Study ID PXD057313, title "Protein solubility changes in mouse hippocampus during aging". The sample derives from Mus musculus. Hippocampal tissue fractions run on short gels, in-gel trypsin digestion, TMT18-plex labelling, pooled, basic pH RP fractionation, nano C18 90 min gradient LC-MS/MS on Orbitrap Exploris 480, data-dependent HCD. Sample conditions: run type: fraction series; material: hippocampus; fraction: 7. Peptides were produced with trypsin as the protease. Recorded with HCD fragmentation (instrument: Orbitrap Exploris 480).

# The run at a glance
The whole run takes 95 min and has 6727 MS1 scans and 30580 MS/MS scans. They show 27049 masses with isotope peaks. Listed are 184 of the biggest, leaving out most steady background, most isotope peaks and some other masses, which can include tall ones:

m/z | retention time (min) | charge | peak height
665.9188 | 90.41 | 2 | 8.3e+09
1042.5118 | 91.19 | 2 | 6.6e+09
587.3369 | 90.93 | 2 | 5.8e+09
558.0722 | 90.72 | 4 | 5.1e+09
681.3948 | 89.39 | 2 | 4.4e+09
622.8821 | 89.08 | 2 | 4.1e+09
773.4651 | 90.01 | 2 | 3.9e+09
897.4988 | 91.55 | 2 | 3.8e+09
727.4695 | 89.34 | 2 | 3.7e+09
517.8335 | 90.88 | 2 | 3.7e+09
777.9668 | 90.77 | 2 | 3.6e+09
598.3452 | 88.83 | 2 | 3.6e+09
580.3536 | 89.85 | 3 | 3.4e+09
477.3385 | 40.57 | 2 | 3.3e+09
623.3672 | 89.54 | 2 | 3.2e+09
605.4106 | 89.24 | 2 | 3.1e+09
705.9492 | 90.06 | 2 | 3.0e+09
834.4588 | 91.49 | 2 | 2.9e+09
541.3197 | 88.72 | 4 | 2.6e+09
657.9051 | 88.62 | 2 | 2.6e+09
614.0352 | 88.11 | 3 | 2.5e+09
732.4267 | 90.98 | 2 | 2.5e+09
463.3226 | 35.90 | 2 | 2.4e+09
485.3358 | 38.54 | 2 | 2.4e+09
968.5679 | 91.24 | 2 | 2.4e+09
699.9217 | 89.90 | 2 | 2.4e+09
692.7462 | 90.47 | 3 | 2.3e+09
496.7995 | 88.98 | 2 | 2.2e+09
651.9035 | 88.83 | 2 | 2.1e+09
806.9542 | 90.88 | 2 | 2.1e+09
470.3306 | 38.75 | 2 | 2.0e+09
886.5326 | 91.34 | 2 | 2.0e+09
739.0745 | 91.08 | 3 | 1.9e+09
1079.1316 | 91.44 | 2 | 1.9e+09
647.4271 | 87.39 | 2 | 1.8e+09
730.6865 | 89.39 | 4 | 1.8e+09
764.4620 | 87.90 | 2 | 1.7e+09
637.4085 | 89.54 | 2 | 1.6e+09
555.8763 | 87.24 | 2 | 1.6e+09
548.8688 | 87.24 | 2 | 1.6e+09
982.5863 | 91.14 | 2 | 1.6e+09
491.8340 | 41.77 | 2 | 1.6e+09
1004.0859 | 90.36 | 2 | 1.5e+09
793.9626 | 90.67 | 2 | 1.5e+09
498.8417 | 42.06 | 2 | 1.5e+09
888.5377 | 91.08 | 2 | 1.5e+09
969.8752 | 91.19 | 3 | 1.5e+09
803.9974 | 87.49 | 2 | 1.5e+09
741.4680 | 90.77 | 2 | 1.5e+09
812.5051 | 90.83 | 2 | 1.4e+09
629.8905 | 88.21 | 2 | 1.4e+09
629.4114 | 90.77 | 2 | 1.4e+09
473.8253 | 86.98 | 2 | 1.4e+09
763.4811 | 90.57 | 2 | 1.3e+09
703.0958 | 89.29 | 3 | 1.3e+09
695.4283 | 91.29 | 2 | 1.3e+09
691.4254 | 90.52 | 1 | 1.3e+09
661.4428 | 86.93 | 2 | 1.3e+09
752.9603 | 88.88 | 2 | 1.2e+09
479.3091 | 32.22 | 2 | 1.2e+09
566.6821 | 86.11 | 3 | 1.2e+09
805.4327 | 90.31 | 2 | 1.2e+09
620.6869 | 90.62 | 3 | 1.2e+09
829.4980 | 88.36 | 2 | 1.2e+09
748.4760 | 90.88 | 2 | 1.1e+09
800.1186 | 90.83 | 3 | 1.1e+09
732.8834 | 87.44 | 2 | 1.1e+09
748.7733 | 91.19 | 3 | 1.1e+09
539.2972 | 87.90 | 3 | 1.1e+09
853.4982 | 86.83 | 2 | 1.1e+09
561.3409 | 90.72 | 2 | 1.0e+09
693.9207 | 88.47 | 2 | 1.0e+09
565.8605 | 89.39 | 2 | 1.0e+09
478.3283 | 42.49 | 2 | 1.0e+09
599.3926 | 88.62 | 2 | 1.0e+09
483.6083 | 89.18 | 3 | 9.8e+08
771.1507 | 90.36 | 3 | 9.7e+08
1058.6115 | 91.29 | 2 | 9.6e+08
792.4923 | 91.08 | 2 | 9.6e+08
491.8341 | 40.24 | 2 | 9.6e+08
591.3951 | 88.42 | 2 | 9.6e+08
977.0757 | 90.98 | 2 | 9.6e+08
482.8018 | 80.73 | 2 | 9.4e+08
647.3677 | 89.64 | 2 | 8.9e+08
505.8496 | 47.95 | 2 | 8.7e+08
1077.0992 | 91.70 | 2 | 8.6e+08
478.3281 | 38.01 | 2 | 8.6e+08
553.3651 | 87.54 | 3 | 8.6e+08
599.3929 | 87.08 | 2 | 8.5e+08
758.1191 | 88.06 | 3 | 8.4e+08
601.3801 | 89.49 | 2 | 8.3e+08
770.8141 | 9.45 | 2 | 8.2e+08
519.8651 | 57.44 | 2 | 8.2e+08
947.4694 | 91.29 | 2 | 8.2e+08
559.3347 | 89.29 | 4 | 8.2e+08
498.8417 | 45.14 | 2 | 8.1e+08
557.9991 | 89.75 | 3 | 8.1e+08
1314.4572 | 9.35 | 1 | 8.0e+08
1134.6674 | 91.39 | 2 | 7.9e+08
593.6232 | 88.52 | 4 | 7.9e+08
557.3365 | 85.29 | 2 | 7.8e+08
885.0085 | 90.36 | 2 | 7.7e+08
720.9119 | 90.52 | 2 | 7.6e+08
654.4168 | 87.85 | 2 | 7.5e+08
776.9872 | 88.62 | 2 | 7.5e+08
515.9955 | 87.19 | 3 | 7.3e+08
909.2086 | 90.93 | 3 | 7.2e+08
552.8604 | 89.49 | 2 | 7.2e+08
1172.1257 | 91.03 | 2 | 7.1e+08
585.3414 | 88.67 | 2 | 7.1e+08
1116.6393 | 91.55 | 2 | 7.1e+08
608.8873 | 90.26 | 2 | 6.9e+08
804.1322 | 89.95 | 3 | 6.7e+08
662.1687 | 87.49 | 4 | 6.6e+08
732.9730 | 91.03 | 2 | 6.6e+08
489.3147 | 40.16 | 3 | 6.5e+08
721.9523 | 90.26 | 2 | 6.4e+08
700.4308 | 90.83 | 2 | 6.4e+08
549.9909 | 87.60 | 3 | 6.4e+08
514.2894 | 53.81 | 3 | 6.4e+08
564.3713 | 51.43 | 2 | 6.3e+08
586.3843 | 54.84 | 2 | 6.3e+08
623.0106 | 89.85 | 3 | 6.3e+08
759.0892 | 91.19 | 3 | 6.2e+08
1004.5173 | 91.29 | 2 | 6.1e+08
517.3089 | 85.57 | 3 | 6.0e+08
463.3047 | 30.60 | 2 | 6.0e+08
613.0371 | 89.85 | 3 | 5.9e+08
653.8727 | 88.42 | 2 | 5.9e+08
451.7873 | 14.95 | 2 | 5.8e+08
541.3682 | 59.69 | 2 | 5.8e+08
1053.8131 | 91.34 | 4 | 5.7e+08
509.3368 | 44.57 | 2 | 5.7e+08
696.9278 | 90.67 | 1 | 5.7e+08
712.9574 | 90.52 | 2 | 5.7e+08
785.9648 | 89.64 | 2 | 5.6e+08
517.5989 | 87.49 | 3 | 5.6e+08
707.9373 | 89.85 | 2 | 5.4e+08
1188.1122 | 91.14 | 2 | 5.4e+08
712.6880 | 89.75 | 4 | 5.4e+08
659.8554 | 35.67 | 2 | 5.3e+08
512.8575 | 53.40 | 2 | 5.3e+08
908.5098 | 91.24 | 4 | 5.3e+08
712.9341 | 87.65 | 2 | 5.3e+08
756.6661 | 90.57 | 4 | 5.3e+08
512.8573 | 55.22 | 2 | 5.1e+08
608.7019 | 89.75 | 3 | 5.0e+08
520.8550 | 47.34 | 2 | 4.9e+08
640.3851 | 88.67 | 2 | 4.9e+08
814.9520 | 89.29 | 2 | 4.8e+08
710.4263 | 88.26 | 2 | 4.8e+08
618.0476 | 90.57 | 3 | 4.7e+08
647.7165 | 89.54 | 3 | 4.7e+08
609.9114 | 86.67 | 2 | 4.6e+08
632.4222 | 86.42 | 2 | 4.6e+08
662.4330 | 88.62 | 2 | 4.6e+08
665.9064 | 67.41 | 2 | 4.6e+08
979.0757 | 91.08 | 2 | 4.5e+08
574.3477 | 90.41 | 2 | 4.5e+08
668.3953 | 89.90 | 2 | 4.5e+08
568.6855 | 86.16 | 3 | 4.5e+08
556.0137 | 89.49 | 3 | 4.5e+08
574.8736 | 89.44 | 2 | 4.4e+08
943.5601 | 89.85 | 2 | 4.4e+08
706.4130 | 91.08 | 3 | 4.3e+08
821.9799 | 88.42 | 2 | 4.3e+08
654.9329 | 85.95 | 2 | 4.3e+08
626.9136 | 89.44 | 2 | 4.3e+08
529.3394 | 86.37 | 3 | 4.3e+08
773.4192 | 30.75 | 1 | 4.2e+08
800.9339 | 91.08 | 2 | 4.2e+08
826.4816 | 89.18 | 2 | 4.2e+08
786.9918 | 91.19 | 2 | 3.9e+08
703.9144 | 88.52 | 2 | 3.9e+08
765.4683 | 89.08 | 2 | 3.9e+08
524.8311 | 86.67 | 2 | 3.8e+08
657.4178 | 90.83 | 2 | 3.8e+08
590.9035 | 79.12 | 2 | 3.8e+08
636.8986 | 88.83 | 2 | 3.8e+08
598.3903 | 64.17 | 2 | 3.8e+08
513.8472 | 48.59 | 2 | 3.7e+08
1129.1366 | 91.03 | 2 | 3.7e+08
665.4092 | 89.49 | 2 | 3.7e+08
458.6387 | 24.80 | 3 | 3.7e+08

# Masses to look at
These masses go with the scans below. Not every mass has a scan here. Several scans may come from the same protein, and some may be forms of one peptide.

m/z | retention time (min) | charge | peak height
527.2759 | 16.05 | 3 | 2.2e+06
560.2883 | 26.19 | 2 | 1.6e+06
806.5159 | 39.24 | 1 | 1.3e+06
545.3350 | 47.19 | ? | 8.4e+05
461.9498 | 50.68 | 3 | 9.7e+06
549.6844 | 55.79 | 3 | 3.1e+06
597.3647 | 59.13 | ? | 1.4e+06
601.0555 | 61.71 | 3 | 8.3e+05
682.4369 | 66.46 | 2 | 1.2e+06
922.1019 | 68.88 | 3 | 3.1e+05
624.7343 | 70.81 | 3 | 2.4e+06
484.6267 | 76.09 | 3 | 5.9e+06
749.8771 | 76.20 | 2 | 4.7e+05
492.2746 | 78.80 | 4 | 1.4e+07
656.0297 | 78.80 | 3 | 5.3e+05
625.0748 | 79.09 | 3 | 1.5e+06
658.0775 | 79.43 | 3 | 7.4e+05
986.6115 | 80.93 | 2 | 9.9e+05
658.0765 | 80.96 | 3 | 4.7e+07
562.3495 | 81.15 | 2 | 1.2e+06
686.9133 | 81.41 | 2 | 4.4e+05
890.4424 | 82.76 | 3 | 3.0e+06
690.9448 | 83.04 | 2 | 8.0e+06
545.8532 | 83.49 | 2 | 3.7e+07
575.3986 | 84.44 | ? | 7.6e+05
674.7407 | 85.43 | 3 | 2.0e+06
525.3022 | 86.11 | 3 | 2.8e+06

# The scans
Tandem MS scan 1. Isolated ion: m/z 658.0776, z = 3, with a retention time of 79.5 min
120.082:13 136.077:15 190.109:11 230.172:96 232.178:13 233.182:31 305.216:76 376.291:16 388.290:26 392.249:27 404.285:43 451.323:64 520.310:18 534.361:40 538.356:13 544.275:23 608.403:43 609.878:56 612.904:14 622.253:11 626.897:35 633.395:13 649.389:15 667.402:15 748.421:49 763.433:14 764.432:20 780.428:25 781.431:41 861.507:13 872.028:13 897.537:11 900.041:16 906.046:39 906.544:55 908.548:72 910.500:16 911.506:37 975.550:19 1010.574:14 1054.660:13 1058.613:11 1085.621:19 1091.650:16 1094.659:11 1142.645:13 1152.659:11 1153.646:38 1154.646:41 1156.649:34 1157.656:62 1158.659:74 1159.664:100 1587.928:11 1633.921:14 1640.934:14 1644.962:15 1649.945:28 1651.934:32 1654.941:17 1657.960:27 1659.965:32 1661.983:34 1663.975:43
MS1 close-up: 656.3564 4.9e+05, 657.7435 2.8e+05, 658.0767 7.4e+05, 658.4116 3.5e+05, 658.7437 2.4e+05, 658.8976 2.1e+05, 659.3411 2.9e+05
Top candidate: (+304.21)-SQLDINNK(+304.21)K(+304.21) 90%
From: Dynamin-1-like protein (Dnm1l, Q8K1M6)
Peak labels: 305.22 is whole tag | 392.25 is b1 | 451.32 is y1 | 520.31 is b2 | 612.90 is y5++ | 633.40 is b3 | 748.42 is b4 | 861.51 is b5 | 975.55 is b6

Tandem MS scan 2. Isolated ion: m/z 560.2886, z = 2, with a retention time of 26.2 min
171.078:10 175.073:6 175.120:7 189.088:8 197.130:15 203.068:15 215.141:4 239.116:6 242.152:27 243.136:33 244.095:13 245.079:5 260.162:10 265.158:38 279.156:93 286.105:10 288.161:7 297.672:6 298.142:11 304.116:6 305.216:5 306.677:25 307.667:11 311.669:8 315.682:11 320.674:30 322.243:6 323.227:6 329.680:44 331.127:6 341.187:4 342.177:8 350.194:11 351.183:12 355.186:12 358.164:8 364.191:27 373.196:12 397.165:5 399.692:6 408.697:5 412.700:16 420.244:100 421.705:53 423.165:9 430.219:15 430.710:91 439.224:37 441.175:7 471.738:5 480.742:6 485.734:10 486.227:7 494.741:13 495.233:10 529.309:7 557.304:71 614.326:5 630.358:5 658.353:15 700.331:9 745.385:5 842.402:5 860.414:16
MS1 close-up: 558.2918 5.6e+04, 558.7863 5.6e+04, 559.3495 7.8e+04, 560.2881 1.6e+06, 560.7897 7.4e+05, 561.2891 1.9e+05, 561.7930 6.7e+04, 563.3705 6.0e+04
Top candidate: (+304.21)-DHTSDQL 75%
From: C-terminal-binding protein 1 (Ctbp1, O88712), if the peptide is right
Peak labels: 171.08 is int(TS-H2O) | 175.07 is int(SD-CO) | 189.09 is int(TS) | 203.07 is int(SD) | 239.12 is int(HT) | 242.15 is y2-H2O | 243.14 is y2-NH3 | 244.10 is int(DQ) | 260.16 is y2 | 286.11 is int(TSD-H2O) | 304.12 is int(TSD) | 305.22 is whole tag | 331.13 is int(SDQ) | 358.16 is y3-NH3 | 364.19 is b4-H2O++ | 373.20 is b4++ | 420.24 is b1 | 421.71 is b5-H2O++ | 430.71 is b5++ | 441.18 is int(HTSD) | 485.73 is b6-H2O++ | 486.23 is b6-NH3++ | 494.74 is b6++ | 529.31 is a2 | 557.30 is b2 | 630.36 is a3 | 658.35 is b3 | 700.33 is y6 | 745.39 is b4 | 842.40 is b5-H2O | 860.41 is b5

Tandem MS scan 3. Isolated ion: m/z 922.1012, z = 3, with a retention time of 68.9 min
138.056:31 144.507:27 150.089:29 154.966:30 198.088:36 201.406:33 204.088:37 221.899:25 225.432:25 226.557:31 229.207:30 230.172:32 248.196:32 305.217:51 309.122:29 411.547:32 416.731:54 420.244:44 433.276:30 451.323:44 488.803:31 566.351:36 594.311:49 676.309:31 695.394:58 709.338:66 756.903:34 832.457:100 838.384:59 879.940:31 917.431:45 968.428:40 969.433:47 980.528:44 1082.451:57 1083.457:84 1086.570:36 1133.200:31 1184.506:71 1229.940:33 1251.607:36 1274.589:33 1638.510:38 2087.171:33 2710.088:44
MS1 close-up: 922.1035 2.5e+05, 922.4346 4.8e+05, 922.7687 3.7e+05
Top candidate: (+304.21)-DSSDEEDTQSQATSFHEDK(+304.21) 99%
From: FERM and PDZ domain-containing protein 4 (Frmpd4, A2AFR3)
Peak labels: 305.22 is whole tag | 416.73 is y4++ | 420.24 is b1 | 451.32 is y1 | 566.35 is y2 | 594.31 is b3 | 695.39 is y3 | 709.34 is b4 | 832.46 is y4 | 838.38 is b5 | 1082.45 is b7

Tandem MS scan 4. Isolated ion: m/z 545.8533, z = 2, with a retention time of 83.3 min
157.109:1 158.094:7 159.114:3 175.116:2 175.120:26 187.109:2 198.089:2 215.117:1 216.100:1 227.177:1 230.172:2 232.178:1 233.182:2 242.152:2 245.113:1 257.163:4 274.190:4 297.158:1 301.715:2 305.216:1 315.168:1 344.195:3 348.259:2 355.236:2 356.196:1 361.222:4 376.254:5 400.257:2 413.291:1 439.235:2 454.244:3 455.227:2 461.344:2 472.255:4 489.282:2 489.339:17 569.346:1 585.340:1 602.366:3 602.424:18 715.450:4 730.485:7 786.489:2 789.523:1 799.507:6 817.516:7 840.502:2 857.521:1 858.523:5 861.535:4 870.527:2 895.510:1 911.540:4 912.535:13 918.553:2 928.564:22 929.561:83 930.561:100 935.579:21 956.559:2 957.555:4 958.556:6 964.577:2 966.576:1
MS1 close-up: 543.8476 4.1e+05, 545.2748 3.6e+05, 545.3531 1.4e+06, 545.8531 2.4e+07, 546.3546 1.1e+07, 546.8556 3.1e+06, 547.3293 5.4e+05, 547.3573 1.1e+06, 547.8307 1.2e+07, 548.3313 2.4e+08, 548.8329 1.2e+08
Top candidate: (+304.21)-ALLQSVR 99%
From: G protein-regulated inducer of neurite outgrowth 1 (Gprin1, Q3UNH4)
Peak labels: 157.11 is y1-H2O | 158.09 is y1-NH3 | 175.12 is y1 | 257.16 is y2-NH3 | 274.19 is y2 | 297.16 is int(QSV-H2O) | 305.22 is whole tag | 315.17 is int(QSV) | 344.20 is y3-NH3 | 348.26 is a1 | 355.24 is int(LLQ) | 361.22 is y3 | 376.25 is b1 | 461.34 is a2 | 472.26 is y4-NH3 | 489.28 is y4 | 489.34 is b2 | 585.34 is y5-NH3 | 602.37 is y5 | 602.42 is b3 | 715.45 is y6 | 730.49 is b4 | 789.52 is a5 | 799.51 is b5-H2O | 817.52 is b5

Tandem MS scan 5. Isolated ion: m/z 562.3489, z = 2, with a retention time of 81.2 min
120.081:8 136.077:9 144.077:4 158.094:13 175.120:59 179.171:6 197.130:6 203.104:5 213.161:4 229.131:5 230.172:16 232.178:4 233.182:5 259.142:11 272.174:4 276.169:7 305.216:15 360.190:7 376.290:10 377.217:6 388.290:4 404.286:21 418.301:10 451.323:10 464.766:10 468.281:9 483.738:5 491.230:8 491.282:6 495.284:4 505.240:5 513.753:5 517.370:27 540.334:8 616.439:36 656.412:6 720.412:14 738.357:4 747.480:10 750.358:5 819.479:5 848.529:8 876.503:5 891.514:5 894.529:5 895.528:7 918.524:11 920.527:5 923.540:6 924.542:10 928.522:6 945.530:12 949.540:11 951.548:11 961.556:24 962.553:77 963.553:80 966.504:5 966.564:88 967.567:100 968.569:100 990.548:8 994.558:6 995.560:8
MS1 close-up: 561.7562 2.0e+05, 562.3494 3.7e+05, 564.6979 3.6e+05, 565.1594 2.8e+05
Top candidate: (+304.21)-VIVMTTR 99%
From: Tyrosine-protein phosphatase non-receptor type 6 (Ptpn6, P29351) (or a close relative)
Peak labels: 158.09 is y1-NH3 | 175.12 is y1 | 259.14 is y2-NH3 | 276.17 is y2 | 305.22 is whole tag | 360.19 is y3-NH3 | 376.29 is a1 | 377.22 is y3 | 404.29 is b1 | 491.23 is y4-NH3 | 517.37 is b2 | 616.44 is b3 | 720.41 is y6 | 747.48 is b4 | 848.53 is b5

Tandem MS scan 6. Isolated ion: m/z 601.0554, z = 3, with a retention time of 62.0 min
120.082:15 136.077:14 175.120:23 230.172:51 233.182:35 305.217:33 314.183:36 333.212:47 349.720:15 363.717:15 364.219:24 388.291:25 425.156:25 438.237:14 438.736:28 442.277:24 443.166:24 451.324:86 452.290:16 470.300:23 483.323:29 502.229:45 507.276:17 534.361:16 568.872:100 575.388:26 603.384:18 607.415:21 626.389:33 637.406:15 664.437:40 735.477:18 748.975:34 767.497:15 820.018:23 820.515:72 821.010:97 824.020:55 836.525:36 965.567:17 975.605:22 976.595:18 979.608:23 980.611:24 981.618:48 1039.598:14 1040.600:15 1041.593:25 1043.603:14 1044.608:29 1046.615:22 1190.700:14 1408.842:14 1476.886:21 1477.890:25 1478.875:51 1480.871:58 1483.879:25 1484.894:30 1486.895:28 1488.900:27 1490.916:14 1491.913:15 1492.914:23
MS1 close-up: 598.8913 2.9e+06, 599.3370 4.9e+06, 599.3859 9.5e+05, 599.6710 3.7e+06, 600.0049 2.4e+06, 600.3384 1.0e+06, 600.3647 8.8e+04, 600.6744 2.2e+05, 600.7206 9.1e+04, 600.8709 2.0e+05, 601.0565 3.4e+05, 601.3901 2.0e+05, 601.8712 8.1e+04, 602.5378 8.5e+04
Top candidate: (+304.21)-K(+304.21)VETAGGVK(+304.21) 99%
From: Actin filament-associated protein 1 (Afap1, Q80YS6)
Peak labels: 305.22 is whole tag | 451.32 is y1 | 483.32 is b3++ | 607.42 is y3 | 626.39 is b7++ | 664.44 is y4 | 735.48 is y5 | 836.53 is y6 | 965.57 is y7

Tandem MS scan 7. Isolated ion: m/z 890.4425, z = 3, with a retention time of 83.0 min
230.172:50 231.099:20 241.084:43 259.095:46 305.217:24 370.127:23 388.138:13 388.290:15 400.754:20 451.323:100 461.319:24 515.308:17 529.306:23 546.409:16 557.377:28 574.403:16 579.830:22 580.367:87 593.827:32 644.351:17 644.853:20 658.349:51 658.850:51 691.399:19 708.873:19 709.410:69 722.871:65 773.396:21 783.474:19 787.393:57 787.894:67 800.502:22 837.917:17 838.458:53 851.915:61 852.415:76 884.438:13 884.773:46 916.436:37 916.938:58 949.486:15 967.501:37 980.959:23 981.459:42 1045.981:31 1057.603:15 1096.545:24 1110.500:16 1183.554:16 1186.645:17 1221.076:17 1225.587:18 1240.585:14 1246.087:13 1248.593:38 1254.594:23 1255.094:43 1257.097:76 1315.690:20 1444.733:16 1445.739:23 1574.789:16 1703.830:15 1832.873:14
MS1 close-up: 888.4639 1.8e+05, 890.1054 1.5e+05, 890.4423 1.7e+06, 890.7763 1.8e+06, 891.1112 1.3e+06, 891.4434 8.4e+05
Top candidate: (+304.21)-RLPEQEEEEEEEEEEK(+304.21) 99%
From: Protein phosphatase 1F (Ppm1f, Q8CGA0)
Peak labels: 231.10 is int(EE-CO) | 241.08 is int(EE-H2O) | 259.10 is int(EE) | 305.22 is whole tag | 370.13 is int(EEE-H2O) | 388.14 is int(EEE) | 400.75 is b4++ | 451.32 is y1 | 461.32 is b1 | 529.31 is b6++ | 546.41 is a2 | 557.38 is b2-NH3 | 574.40 is b2 | 580.37 is y2 | 593.83 is b7++ | 658.35 is b8++ | 658.85 is b8++ isotope | 691.40 is y3-H2O | 709.41 is y3 | 722.87 is b9++ | 783.47 is b4-NH3 | 787.39 is b10++ | 787.89 is b10++ isotope | 800.50 is b4 | 838.46 is y4 | 851.92 is b11++ | 852.42 is b11++ isotope | 884.44 is prec-H2O+++ | 884.77 is prec-NH3+++ | 916.44 is b12++ | 916.94 is b12++ isotope | 949.49 is y5-H2O | 967.50 is y5 | 980.96 is b13++ | 981.46 is b13++ isotope | 1057.60 is b6 | 1096.55 is y6 | 1186.65 is b7 | 1225.59 is y7 | 1315.69 is b8 | 1444.73 is b9 | 1445.74 is b9 isotope

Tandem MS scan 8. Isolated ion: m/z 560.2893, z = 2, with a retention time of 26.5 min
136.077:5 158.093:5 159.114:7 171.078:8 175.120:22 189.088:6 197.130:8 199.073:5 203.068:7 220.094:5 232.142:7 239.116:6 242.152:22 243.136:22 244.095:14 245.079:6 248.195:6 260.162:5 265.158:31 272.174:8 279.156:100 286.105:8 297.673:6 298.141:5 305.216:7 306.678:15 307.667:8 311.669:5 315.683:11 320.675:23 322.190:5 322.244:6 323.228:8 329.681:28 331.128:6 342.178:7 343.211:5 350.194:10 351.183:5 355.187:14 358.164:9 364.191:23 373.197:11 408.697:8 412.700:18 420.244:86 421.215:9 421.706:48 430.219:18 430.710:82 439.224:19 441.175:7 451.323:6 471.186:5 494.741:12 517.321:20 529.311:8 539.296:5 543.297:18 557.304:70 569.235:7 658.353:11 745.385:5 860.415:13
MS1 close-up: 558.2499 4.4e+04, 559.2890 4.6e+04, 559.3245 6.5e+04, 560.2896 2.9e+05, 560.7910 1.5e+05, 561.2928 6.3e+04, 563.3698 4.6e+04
Top candidate: (+304.21)-DHTSDQL 80%
From: C-terminal-binding protein 1 (Ctbp1, O88712), if the peptide is right
Peak labels: 171.08 is int(TS-H2O) | 189.09 is int(TS) | 203.07 is int(SD) | 239.12 is int(HT) | 242.15 is y2-H2O | 243.14 is y2-NH3 | 244.10 is int(DQ) | 260.16 is y2 | 305.22 is whole tag | 331.13 is int(SDQ) | 358.16 is y3-NH3 | 364.19 is b4-H2O++ | 373.20 is b4++ | 420.24 is b1 | 421.71 is b5-H2O++ | 430.71 is b5++ | 441.18 is int(HTSD) | 494.74 is b6++ | 529.31 is a2 | 539.30 is b2-H2O | 557.30 is b2 | 658.35 is b3 | 745.39 is b4 | 860.42 is b5

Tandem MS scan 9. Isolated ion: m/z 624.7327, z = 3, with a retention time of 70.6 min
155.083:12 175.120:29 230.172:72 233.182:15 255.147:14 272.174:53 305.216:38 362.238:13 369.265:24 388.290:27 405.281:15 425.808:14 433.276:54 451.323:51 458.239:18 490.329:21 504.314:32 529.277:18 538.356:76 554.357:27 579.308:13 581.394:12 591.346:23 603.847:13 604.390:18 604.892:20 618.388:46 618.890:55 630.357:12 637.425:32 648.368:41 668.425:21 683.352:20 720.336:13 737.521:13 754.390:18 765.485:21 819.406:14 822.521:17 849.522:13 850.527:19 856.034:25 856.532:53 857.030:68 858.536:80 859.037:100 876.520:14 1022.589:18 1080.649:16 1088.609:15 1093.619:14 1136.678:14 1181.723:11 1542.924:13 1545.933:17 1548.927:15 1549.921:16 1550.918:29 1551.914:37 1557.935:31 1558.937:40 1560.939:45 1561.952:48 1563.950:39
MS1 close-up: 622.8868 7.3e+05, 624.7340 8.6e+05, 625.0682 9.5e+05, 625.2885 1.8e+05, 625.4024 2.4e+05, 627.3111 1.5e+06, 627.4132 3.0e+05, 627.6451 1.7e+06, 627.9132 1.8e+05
Top candidate: (+304.21)-K(+304.21)IEQQVSK(+304.21) 99%
From: Sphingosine-1-phosphate lyase 1 (Sgpl1, Q8R0X7)
Peak labels: 305.22 is whole tag | 369.27 is b1++ | 425.81 is b2++ | 451.32 is y1 | 490.33 is b3++ | 538.36 is y2 | 554.36 is b4++ | 618.39 is b5++ | 618.89 is b5++ isotope | 637.43 is y3 | 737.52 is b1 | 765.49 is y4 | 876.52 is y5-NH3 | 1022.59 is y6

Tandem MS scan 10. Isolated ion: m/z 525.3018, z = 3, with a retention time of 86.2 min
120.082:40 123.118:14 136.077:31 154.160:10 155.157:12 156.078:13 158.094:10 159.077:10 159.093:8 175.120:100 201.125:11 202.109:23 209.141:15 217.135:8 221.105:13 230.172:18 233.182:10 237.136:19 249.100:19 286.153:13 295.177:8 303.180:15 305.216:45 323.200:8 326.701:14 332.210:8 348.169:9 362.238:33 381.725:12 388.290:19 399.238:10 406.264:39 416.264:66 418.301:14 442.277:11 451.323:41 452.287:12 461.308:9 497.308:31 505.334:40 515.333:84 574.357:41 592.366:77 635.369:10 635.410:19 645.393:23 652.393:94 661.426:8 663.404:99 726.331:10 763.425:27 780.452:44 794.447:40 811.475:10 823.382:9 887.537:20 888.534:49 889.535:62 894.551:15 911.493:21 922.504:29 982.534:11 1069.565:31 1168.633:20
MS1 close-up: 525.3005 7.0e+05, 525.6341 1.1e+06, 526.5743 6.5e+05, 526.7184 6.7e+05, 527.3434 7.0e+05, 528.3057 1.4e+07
Top candidate: (+304.21)-TVSAMQHVLQR 99%
From: Pyridoxal kinase (Pdxk, Q8K183)
Peak labels: 158.09 is y1-NH3 | 159.08 is int(SA) | 175.12 is y1 | 209.14 is int(HV-CO) | 237.14 is int(HV) | 286.15 is y2-NH3 | 303.18 is y2 | 305.22 is whole tag | 326.70 is y5++ | 399.24 is y3-NH3 | 406.26 is b1 | 416.26 is y3 | 505.33 is b2 | 515.33 is y4 | 574.36 is b3-H2O | 592.37 is b3 | 635.37 is y5-NH3 | 635.41 is a4 | 645.39 is b4-H2O | 652.39 is y5 | 663.40 is b4 | 763.43 is y6-NH3 | 780.45 is y6 | 794.45 is b5 | 911.49 is y7 | 922.50 is b6 | 982.53 is y8 | 1069.57 is y9 | 1168.63 is y10

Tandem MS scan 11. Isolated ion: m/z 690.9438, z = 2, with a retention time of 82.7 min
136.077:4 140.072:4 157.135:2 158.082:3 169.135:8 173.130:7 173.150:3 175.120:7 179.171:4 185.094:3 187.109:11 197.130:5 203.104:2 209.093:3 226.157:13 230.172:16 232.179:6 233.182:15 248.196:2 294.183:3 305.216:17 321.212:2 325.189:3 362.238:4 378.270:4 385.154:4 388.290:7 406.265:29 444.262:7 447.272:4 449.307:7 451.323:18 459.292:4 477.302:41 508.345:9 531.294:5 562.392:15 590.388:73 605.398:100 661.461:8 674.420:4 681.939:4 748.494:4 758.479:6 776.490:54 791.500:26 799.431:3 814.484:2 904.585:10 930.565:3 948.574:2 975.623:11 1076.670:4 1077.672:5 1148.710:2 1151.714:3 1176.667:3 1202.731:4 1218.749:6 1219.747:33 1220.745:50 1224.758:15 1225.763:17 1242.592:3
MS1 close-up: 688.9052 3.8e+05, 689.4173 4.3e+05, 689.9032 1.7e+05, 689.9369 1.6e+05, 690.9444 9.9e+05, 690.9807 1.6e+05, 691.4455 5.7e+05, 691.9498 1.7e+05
Top candidate: (+304.21)-TALVSPGK(+304.21) 99%
From: G protein-regulated inducer of neurite outgrowth 1 (Gprin1, Q3UNH4)
Peak labels: 185.09 is int(SP) | 187.11 is int(VS) | 305.22 is whole tag | 378.27 is a1 | 406.27 is b1 | 449.31 is a2 | 451.32 is y1 | 459.29 is b2-H2O | 477.30 is b2 | 508.35 is y2 | 562.39 is a3 | 590.39 is b3 | 605.40 is y3 | 674.42 is y4-H2O | 681.94 is prec-H2O++ | 748.49 is a5 | 758.48 is b5-H2O | 776.49 is b5 | 791.50 is y5 | 904.59 is y6 | 930.57 is b7 | 975.62 is y7

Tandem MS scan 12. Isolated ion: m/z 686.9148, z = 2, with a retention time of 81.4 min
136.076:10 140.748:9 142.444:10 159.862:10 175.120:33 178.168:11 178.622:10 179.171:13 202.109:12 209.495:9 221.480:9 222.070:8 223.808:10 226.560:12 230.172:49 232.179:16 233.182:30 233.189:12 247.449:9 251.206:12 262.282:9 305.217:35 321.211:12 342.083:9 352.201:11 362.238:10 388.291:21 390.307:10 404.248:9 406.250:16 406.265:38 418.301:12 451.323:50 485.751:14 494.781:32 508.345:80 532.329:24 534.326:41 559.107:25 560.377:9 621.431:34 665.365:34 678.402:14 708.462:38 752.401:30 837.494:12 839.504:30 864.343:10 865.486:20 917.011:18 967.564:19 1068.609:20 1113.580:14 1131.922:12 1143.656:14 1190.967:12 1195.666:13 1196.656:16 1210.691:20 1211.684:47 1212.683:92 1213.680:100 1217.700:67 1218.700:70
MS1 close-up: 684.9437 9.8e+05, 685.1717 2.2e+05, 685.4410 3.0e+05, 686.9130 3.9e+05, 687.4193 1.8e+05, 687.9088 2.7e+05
Top candidate: (+304.21)-TQMSLGK(+304.21) 99%
From: Mitogen-activated protein kinase kinase kinase 13 (Map3k13, Q1HKZ5)
Peak labels: 305.22 is whole tag | 406.27 is b1 | 451.32 is y1 | 508.35 is y2 | 534.33 is b2 | 621.43 is y3 | 665.37 is b3 | 678.40 is prec-NH3++ | 708.46 is y4 | 752.40 is b4 | 837.49 is a5 | 839.50 is y5 | 865.49 is b5 | 967.56 is y6

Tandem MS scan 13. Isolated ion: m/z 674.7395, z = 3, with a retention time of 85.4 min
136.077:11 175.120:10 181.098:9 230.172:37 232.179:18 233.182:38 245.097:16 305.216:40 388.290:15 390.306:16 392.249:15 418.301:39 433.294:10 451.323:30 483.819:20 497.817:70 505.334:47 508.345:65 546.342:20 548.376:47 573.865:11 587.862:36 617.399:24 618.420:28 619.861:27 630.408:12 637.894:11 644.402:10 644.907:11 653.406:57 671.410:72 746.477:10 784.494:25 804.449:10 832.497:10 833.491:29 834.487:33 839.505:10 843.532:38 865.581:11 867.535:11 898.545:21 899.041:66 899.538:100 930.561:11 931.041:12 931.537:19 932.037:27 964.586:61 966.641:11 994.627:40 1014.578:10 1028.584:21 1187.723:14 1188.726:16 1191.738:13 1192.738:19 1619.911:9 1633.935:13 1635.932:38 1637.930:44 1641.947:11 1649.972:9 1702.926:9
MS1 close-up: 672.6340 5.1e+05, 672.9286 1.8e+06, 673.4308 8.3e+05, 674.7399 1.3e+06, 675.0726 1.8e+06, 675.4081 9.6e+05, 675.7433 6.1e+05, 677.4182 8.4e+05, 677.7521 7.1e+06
Top candidate: (+304.21)-GK(+304.21)AEPM(+15.99)IYGK(+304.21) 99%
From: G protein-regulated inducer of neurite outgrowth 1 (Gprin1, Q3UNH4)
Peak labels: 136.08 is Imm-Y | 305.22 is whole tag | 433.29 is b3++ | 451.32 is y1 | 497.82 is b4++ | 508.35 is y2 | 546.34 is b5++ | 619.86 is b6++ | 653.41 is prec-CH4SO+++ | 671.41 is y3 | 784.49 is y4 | 865.58 is b3 | 867.54 is y5-CH4SO | 931.54 is y5 | 964.59 is y6-CH4SO | 994.63 is b4 | 1028.58 is y6

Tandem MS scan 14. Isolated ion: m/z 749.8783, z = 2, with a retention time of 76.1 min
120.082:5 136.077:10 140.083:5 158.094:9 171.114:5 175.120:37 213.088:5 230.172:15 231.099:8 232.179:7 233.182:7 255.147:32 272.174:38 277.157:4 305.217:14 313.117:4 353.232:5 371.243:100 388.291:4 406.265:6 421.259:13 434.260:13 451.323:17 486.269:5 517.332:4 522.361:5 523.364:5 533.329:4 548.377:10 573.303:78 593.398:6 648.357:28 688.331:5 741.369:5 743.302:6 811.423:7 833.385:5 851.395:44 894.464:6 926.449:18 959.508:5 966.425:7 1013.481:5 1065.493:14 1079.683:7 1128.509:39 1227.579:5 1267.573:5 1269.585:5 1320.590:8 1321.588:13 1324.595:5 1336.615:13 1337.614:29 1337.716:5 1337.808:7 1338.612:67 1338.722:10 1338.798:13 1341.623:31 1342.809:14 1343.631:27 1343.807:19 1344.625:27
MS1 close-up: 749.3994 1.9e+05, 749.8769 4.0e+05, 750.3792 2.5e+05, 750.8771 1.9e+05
Top candidate: (+304.21)-EVDYDSDVPR 99%
From: GTP-binding protein 2 (Gtpbp2, Q3UJK4)
Peak labels: 136.08 is Imm-Y | 158.09 is y1-NH3 | 175.12 is y1 | 255.15 is y2-NH3 | 272.17 is y2 | 305.22 is whole tag | 353.23 is y3-H2O | 371.24 is y3 | 406.27 is a1 | 434.26 is b1 | 486.27 is y4 | 533.33 is b2 | 573.30 is y5 | 648.36 is b3 | 688.33 is y6 | 741.37 is prec-NH3++ | 811.42 is b4 | 833.39 is y7-H2O | 851.40 is y7 | 926.45 is b5 | 966.43 is y8 | 1013.48 is b6 | 1065.49 is y9 | 1128.51 is b7 | 1227.58 is b8

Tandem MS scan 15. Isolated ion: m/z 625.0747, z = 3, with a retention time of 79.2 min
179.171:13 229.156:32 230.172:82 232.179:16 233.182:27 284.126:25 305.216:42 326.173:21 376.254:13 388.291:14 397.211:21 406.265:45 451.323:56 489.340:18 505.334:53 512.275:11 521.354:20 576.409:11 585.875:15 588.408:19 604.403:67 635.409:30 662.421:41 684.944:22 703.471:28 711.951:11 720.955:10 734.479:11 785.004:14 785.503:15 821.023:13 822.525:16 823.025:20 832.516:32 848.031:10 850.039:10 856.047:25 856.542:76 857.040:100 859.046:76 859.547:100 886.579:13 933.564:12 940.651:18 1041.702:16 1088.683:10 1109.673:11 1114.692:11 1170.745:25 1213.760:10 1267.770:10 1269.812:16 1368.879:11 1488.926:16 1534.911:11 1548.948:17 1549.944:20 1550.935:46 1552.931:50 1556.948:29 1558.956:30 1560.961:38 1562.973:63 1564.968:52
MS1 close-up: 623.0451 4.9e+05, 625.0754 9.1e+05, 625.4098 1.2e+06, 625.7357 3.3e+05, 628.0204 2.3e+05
Top candidate: (+304.21)-TVVVETGK(+304.21)K(+304.21) 99%
From: TOX high mobility group box family member 4 (Tox4, Q8BU11)
Peak labels: 305.22 is whole tag | 406.27 is b1 | 451.32 is y1 | 505.33 is b2 | 521.35 is y4++ | 576.41 is a3 | 585.88 is y5++ | 604.40 is b3 | 635.41 is y6++ | 684.94 is y7++ | 703.47 is b4 | 711.95 is b8++ | 734.48 is y8++ | 832.52 is b5 | 933.56 is b6 | 940.65 is y3 | 1041.70 is y4 | 1170.75 is y5 | 1269.81 is y6 | 1368.88 is y7

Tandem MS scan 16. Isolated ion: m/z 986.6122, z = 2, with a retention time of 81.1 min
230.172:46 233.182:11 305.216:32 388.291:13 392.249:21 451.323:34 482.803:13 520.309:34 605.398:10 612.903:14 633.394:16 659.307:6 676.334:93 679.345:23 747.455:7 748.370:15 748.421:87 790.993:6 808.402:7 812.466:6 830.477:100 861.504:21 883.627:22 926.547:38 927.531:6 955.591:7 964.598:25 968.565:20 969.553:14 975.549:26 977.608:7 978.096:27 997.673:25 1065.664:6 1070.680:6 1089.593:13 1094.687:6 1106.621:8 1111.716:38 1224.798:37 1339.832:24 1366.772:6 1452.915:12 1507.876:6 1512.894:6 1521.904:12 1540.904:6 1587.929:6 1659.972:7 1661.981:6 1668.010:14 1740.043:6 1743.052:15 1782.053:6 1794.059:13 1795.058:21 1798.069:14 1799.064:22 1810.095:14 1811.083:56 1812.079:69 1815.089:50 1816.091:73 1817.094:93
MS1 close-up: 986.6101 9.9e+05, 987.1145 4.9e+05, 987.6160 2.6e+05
The same neutral mass as scan 1, at another charge, but 2 min later. Recurring here: that scan's b1, b2, b3, b4, b5, b6, y1 and y5++.
Top candidate: (+304.21)-SQLDINNK(+304.21)K(+304.21) 99%
From: Dynamin-1-like protein (Dnm1l, Q8K1M6)
Peak labels: 305.22 is whole tag | 392.25 is b1 | 451.32 is y1 | 520.31 is b2 | 605.40 is a3 | 612.90 is y5++ | 633.39 is b3 | 748.42 is b4 | 790.99 is y8++ | 861.50 is b5 | 883.63 is y2 | 975.55 is b6 | 977.61 is prec-H2O++ | 978.10 is prec-NH3++ | 997.67 is y3 | 1089.59 is b7 | 1094.69 is y4-NH3 | 1111.72 is y4 | 1224.80 is y5 | 1339.83 is y6 | 1452.92 is y7 | 1521.90 is b8

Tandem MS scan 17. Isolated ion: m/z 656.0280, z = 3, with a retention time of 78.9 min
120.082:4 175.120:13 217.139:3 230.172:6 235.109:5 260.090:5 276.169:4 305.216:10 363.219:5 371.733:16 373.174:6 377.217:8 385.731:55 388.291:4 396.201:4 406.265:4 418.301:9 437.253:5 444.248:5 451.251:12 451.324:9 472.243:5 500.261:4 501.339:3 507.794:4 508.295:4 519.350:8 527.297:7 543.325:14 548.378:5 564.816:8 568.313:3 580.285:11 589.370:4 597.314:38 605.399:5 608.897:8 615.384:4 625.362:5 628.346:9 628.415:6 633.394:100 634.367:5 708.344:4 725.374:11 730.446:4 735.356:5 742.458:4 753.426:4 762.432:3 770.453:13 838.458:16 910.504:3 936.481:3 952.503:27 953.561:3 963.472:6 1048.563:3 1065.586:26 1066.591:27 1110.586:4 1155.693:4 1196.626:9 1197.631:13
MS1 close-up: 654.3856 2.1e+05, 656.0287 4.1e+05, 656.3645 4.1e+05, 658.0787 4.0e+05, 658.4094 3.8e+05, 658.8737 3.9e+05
Top candidate: (+304.21)-LTNHMINLQPSHTR 99%
From: NADH-ubiquinone oxidoreductase chain 4 (Mtnd4, P03911)
Peak labels: 175.12 is y1 | 276.17 is y2 | 305.22 is whole tag | 377.22 is b4-NH3++ | 385.73 is b4++ | 396.20 is y3-NH3 | 418.30 is b1 | 451.25 is b5++ | 500.26 is y4 | 501.34 is b2-H2O | 507.79 is b6++ | 508.30 is b6++ isotope | 519.35 is b2 | 564.82 is b7++ | 580.29 is y5-NH3 | 597.31 is y5 | 605.40 is a3 | 615.38 is b3-H2O | 633.39 is b3 | 708.34 is y6-NH3 | 725.37 is y6 | 742.46 is a4 | 753.43 is b4-NH3 | 770.45 is b4 | 838.46 is y7 | 952.50 is y8 | 1048.56 is y9-NH3 | 1065.59 is y9 | 1066.59 is y9 isotope | 1196.63 is y10 | 1197.63 is y10 isotope

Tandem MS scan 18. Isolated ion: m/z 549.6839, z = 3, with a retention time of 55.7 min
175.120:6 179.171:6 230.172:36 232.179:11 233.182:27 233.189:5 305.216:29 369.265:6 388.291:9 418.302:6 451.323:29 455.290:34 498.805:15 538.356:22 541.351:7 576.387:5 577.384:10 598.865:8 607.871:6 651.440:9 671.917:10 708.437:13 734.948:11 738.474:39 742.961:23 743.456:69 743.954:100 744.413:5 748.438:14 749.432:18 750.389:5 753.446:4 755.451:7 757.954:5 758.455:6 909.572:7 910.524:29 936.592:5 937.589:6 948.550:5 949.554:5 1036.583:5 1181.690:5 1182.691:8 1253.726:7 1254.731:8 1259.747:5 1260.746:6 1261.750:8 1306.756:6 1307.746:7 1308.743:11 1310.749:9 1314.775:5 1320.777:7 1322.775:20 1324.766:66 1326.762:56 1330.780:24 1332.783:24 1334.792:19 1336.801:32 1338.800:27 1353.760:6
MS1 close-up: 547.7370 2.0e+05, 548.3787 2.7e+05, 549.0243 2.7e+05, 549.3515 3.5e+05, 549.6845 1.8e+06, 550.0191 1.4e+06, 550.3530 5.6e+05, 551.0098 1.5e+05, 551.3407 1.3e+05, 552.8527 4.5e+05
Top candidate: (+304.21)-K(+304.21)GDSLSK(+304.21) 99%
From: La-related protein 7 (Larp7, Q05CL8)
Peak labels: 305.22 is whole tag | 369.27 is b1++ | 451.32 is y1 | 455.29 is b3++ | 498.81 is b4++ | 538.36 is y2 | 598.87 is b6++ | 651.44 is y3 | 738.47 is y4 | 909.57 is b3 | 910.52 is y6

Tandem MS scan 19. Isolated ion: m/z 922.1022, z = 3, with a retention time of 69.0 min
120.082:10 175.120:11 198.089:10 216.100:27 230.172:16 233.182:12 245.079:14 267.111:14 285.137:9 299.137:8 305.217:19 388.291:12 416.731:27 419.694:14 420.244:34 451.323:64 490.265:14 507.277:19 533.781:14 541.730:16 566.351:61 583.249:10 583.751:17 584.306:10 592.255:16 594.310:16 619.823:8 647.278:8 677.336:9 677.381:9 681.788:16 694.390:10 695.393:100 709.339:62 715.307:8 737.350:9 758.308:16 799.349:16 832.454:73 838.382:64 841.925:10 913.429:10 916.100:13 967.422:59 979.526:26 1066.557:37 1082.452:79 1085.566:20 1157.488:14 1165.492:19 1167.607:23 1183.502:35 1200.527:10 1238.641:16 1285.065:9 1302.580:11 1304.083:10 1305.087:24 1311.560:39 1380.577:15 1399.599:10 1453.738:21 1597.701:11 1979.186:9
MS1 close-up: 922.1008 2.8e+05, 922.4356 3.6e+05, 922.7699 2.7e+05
Same precursor as scan 3 and at about the same time. Recurring here: scan 3's b4, b5, b7, y1, y2, y3, y4 and y4++.
Top candidate: (+304.21)-DSSDEEDTQSQATSFHEDK(+304.21) 99%
From: FERM and PDZ domain-containing protein 4 (Frmpd4, A2AFR3)
Peak labels: 120.08 is Imm-F | 198.09 is int(QS-H2O) | 216.10 is int(QS) | 245.08 is int(DE) | 267.11 is int(HE) | 285.14 is int(FH) | 305.22 is whole tag | 416.73 is y4++ | 420.24 is b1 | 451.32 is y1 | 490.27 is y5++ | 507.28 is b2 | 533.78 is y6++ | 566.35 is y2 | 584.31 is y7++ | 594.31 is b3 | 619.82 is y8++ | 677.38 is y3-H2O | 695.39 is y3 | 709.34 is b4 | 832.45 is y4 | 838.38 is b5 | 841.93 is y12++ | 916.10 is prec-H2O+++ | 967.42 is b6 | 979.53 is y5 | 1066.56 is y6 | 1082.45 is b7 | 1157.49 is b18++ | 1165.49 is b8-H2O | 1167.61 is y7 | 1183.50 is b8 | 1238.64 is y8 | 1311.56 is b9 | 1380.58 is b10-H2O | 1453.74 is y10 | 1597.70 is b12

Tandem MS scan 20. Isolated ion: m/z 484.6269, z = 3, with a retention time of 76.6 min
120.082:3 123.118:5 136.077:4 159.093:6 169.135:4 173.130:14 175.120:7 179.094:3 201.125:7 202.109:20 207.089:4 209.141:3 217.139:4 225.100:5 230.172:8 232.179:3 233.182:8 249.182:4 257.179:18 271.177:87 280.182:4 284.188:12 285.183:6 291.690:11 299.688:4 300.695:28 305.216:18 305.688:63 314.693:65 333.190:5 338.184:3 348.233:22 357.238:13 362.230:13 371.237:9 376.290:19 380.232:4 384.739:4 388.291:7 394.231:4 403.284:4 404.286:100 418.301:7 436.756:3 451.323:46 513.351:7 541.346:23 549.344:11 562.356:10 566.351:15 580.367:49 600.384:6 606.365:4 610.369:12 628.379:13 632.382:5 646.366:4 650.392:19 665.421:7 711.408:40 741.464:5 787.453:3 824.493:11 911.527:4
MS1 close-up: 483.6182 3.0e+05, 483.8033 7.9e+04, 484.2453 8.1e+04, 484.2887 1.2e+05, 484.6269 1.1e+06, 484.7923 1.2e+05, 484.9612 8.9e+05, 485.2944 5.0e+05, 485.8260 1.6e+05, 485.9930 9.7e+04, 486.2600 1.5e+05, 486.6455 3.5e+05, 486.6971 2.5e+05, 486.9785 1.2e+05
Top candidate: (+304.21)-VHSLMEK(+304.21) 99%
From: Regulator of G-protein signaling 8 (Rgs8, Q8BXT1)
Peak labels: 173.13 is int(SL-CO) | 201.13 is int(SL) | 207.09 is int(HS-H2O) | 225.10 is int(HS) | 271.18 is b2++ | 305.22 is whole tag | 305.69 is b3-H2O++ | 314.69 is b3++ | 338.18 is int(HSL) | 362.23 is b4-H2O++ | 371.24 is b4++ | 376.29 is a1 | 404.29 is b1 | 436.76 is b5++ | 451.32 is y1 | 513.35 is a2 | 541.35 is b2 | 562.36 is y2-H2O | 580.37 is y2 | 600.38 is a3 | 610.37 is b3-H2O | 628.38 is b3 | 711.41 is y3 | 741.46 is b4 | 824.49 is y4 | 911.53 is y5

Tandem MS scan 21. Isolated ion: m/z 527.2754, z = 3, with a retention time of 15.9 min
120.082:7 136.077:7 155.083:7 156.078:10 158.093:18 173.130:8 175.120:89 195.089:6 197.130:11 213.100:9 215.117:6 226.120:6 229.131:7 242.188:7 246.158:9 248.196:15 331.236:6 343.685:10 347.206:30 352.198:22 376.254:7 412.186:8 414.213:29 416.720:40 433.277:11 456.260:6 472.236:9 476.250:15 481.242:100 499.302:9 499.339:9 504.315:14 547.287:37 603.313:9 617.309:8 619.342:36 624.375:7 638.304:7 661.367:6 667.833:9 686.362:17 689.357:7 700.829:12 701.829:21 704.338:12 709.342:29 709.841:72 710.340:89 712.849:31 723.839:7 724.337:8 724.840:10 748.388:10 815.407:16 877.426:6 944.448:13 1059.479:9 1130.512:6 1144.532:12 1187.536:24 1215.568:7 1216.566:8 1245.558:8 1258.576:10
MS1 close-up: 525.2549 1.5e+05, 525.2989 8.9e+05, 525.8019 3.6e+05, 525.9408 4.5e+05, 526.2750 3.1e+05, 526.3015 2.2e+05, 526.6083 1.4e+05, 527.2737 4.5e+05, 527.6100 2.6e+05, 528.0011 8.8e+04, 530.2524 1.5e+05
Top candidate: (+304.21)-AGADEERAETAR 99%
From: T-complex protein 1 subunit beta (Cct2, P80314)
Peak labels: 158.09 is y1-NH3 | 175.12 is y1 | 229.13 is y2-NH3 | 246.16 is y2 | 343.69 is y6-NH3++ | 347.21 is y3 | 352.20 is y6++ | 376.25 is b1 | 416.72 is y7++ | 433.28 is b2 | 472.24 is y8-H2O++ | 476.25 is y4 | 481.24 is y8++ | 504.32 is b3 | 547.29 is y5 | 617.31 is b9++ | 619.34 is b4 | 667.83 is b10++ | 686.36 is y6-NH3 | 748.39 is b5 | 815.41 is y7-NH3 | 877.43 is b6 | 944.45 is y8-NH3 | 1059.48 is y9-NH3 | 1130.51 is y10-NH3 | 1187.54 is y11-NH3

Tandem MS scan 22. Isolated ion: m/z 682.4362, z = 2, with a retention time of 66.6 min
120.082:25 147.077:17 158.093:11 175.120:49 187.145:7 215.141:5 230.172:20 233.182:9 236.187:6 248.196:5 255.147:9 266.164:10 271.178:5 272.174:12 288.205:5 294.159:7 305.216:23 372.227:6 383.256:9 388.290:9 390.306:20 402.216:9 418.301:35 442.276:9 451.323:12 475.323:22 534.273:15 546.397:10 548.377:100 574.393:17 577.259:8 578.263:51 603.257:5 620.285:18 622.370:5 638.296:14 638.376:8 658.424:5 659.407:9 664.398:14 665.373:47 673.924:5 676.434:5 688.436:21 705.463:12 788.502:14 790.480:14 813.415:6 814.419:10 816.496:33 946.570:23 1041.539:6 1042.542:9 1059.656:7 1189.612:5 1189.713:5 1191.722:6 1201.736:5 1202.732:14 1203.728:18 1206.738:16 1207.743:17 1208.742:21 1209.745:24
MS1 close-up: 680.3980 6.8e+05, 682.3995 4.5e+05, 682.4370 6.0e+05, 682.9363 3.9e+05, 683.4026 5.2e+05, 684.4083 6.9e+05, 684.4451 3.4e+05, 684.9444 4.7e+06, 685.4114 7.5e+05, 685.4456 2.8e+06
Top candidate: (+304.21)-IGVNQPK(+304.21) 99%
From: T-complex protein 1 subunit beta (Cct2, P80314)
Peak labels: 305.22 is whole tag | 390.31 is a1 | 418.30 is b1 | 451.32 is y1 | 475.32 is b2 | 546.40 is a3 | 548.38 is y2 | 574.39 is b3 | 658.42 is y3-H2O | 659.41 is y3-NH3 | 673.92 is prec-NH3++ | 676.43 is y3 | 688.44 is b4 | 788.50 is a5 | 790.48 is y4 | 816.50 is b5 | 946.57 is y6

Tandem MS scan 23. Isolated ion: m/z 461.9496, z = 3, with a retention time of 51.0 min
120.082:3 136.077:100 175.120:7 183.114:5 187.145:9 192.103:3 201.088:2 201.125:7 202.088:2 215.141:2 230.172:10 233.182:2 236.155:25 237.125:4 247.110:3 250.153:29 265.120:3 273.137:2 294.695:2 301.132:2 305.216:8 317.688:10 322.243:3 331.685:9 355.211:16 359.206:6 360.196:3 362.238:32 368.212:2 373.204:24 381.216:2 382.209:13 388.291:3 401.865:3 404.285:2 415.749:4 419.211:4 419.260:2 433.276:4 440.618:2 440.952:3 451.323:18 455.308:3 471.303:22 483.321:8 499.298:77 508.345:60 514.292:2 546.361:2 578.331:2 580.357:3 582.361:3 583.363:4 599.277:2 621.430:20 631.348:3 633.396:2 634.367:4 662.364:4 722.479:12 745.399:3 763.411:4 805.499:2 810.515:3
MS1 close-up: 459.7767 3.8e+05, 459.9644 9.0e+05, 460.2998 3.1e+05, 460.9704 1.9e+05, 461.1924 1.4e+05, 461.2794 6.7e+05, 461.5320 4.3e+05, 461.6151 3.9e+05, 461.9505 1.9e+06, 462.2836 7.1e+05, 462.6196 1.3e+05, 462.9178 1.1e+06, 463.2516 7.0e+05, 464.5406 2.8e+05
Top candidate: (+304.21)-GHYTIGK(+304.21) 99%
From: Tubulin alpha-1A chain (Tuba1a, P68369) (or a close relative)
Peak labels: 136.08 is Imm-Y | 187.15 is int(TI-CO) | 215.14 is int(TI) | 237.13 is int(YT-CO) | 247.11 is int(YT-H2O) | 250.15 is b2++ | 265.12 is int(YT) | 273.14 is int(HY-CO) | 301.13 is int(HY) | 305.22 is whole tag | 331.69 is b3++ | 362.24 is b1 | 373.20 is b4-H2O++ | 382.21 is b4++ | 451.32 is y1 | 471.30 is a2 | 499.30 is b2 | 508.35 is y2 | 621.43 is y3 | 634.37 is a3 | 662.36 is b3 | 722.48 is y4 | 745.40 is b4-H2O | 763.41 is b4

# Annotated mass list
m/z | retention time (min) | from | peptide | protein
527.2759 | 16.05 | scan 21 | (+304.21)-AGADEERAETAR | Cct2
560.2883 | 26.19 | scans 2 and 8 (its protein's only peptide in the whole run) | (+304.21)-DHTSDQL (uncertain) | Ctbp1, if the peptide is right (rests on one peptide)
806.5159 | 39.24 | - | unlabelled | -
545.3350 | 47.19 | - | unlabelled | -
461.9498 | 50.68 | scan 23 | (+304.21)-GHYTIGK(+304.21) | Tuba1a (or a close relative)
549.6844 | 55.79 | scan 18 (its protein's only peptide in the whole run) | (+304.21)-K(+304.21)GDSLSK(+304.21) | Larp7 (rests on one peptide)
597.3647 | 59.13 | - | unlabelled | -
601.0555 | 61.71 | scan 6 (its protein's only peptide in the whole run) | (+304.21)-K(+304.21)VETAGGVK(+304.21) | Afap1 (rests on one peptide)
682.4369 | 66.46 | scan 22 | (+304.21)-IGVNQPK(+304.21) | Cct2
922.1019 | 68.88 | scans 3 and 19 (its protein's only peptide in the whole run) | (+304.21)-DSSDEEDTQSQATSFHEDK(+304.21) | Frmpd4 (rests on one peptide)
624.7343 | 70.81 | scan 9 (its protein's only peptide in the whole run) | (+304.21)-K(+304.21)IEQQVSK(+304.21) | Sgpl1 (rests on one peptide)
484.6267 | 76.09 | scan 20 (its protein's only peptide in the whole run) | (+304.21)-VHSLMEK(+304.21) | Rgs8 (rests on one peptide)
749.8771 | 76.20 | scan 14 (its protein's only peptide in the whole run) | (+304.21)-EVDYDSDVPR | Gtpbp2 (rests on one peptide)
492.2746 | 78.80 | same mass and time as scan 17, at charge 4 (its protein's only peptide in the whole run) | (+304.21)-LTNHMINLQPSHTR | Mtnd4 (rests on one peptide)
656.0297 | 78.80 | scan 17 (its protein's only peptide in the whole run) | (+304.21)-LTNHMINLQPSHTR | Mtnd4 (rests on one peptide)
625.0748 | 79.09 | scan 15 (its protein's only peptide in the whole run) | (+304.21)-TVVVETGK(+304.21)K(+304.21) | Tox4 (rests on one peptide)
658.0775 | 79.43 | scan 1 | (+304.21)-SQLDINNK(+304.21)K(+304.21) | Dnm1l
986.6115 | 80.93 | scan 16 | (+304.21)-SQLDINNK(+304.21)K(+304.21) | Dnm1l
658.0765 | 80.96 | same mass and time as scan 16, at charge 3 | (+304.21)-SQLDINNK(+304.21)K(+304.21) | Dnm1l
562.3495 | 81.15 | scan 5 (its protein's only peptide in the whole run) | (+304.21)-VIVMTTR | Ptpn6 (or a close relative) (rests on one peptide)
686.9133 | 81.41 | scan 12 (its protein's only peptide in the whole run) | (+304.21)-TQMSLGK(+304.21) | Map3k13 (rests on one peptide)
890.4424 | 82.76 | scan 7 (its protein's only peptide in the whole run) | (+304.21)-RLPEQEEEEEEEEEEK(+304.21) | Ppm1f (rests on one peptide)
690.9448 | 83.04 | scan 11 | (+304.21)-TALVSPGK(+304.21) | Gprin1
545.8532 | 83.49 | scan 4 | (+304.21)-ALLQSVR | Gprin1
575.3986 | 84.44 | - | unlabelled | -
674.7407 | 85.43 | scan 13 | (+304.21)-GK(+304.21)AEPM(+15.99)IYGK(+304.21) | Gprin1
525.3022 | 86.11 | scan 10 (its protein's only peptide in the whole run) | (+304.21)-TVSAMQHVLQR | Pdxk (rests on one peptide)

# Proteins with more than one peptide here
- Scans 4, 11 and 13: 3 peptides of G protein-regulated inducer of neurite outgrowth 1 (Gprin1, Q3UNH4). These scans cover residues 136-145, 515-522 and 913-919 of its 932 residues.
- Scans 21 and 22: 2 peptides of T-complex protein 1 subunit beta (Cct2, P80314). These scans cover residues 14-25 and 224-230 of its 535 residues.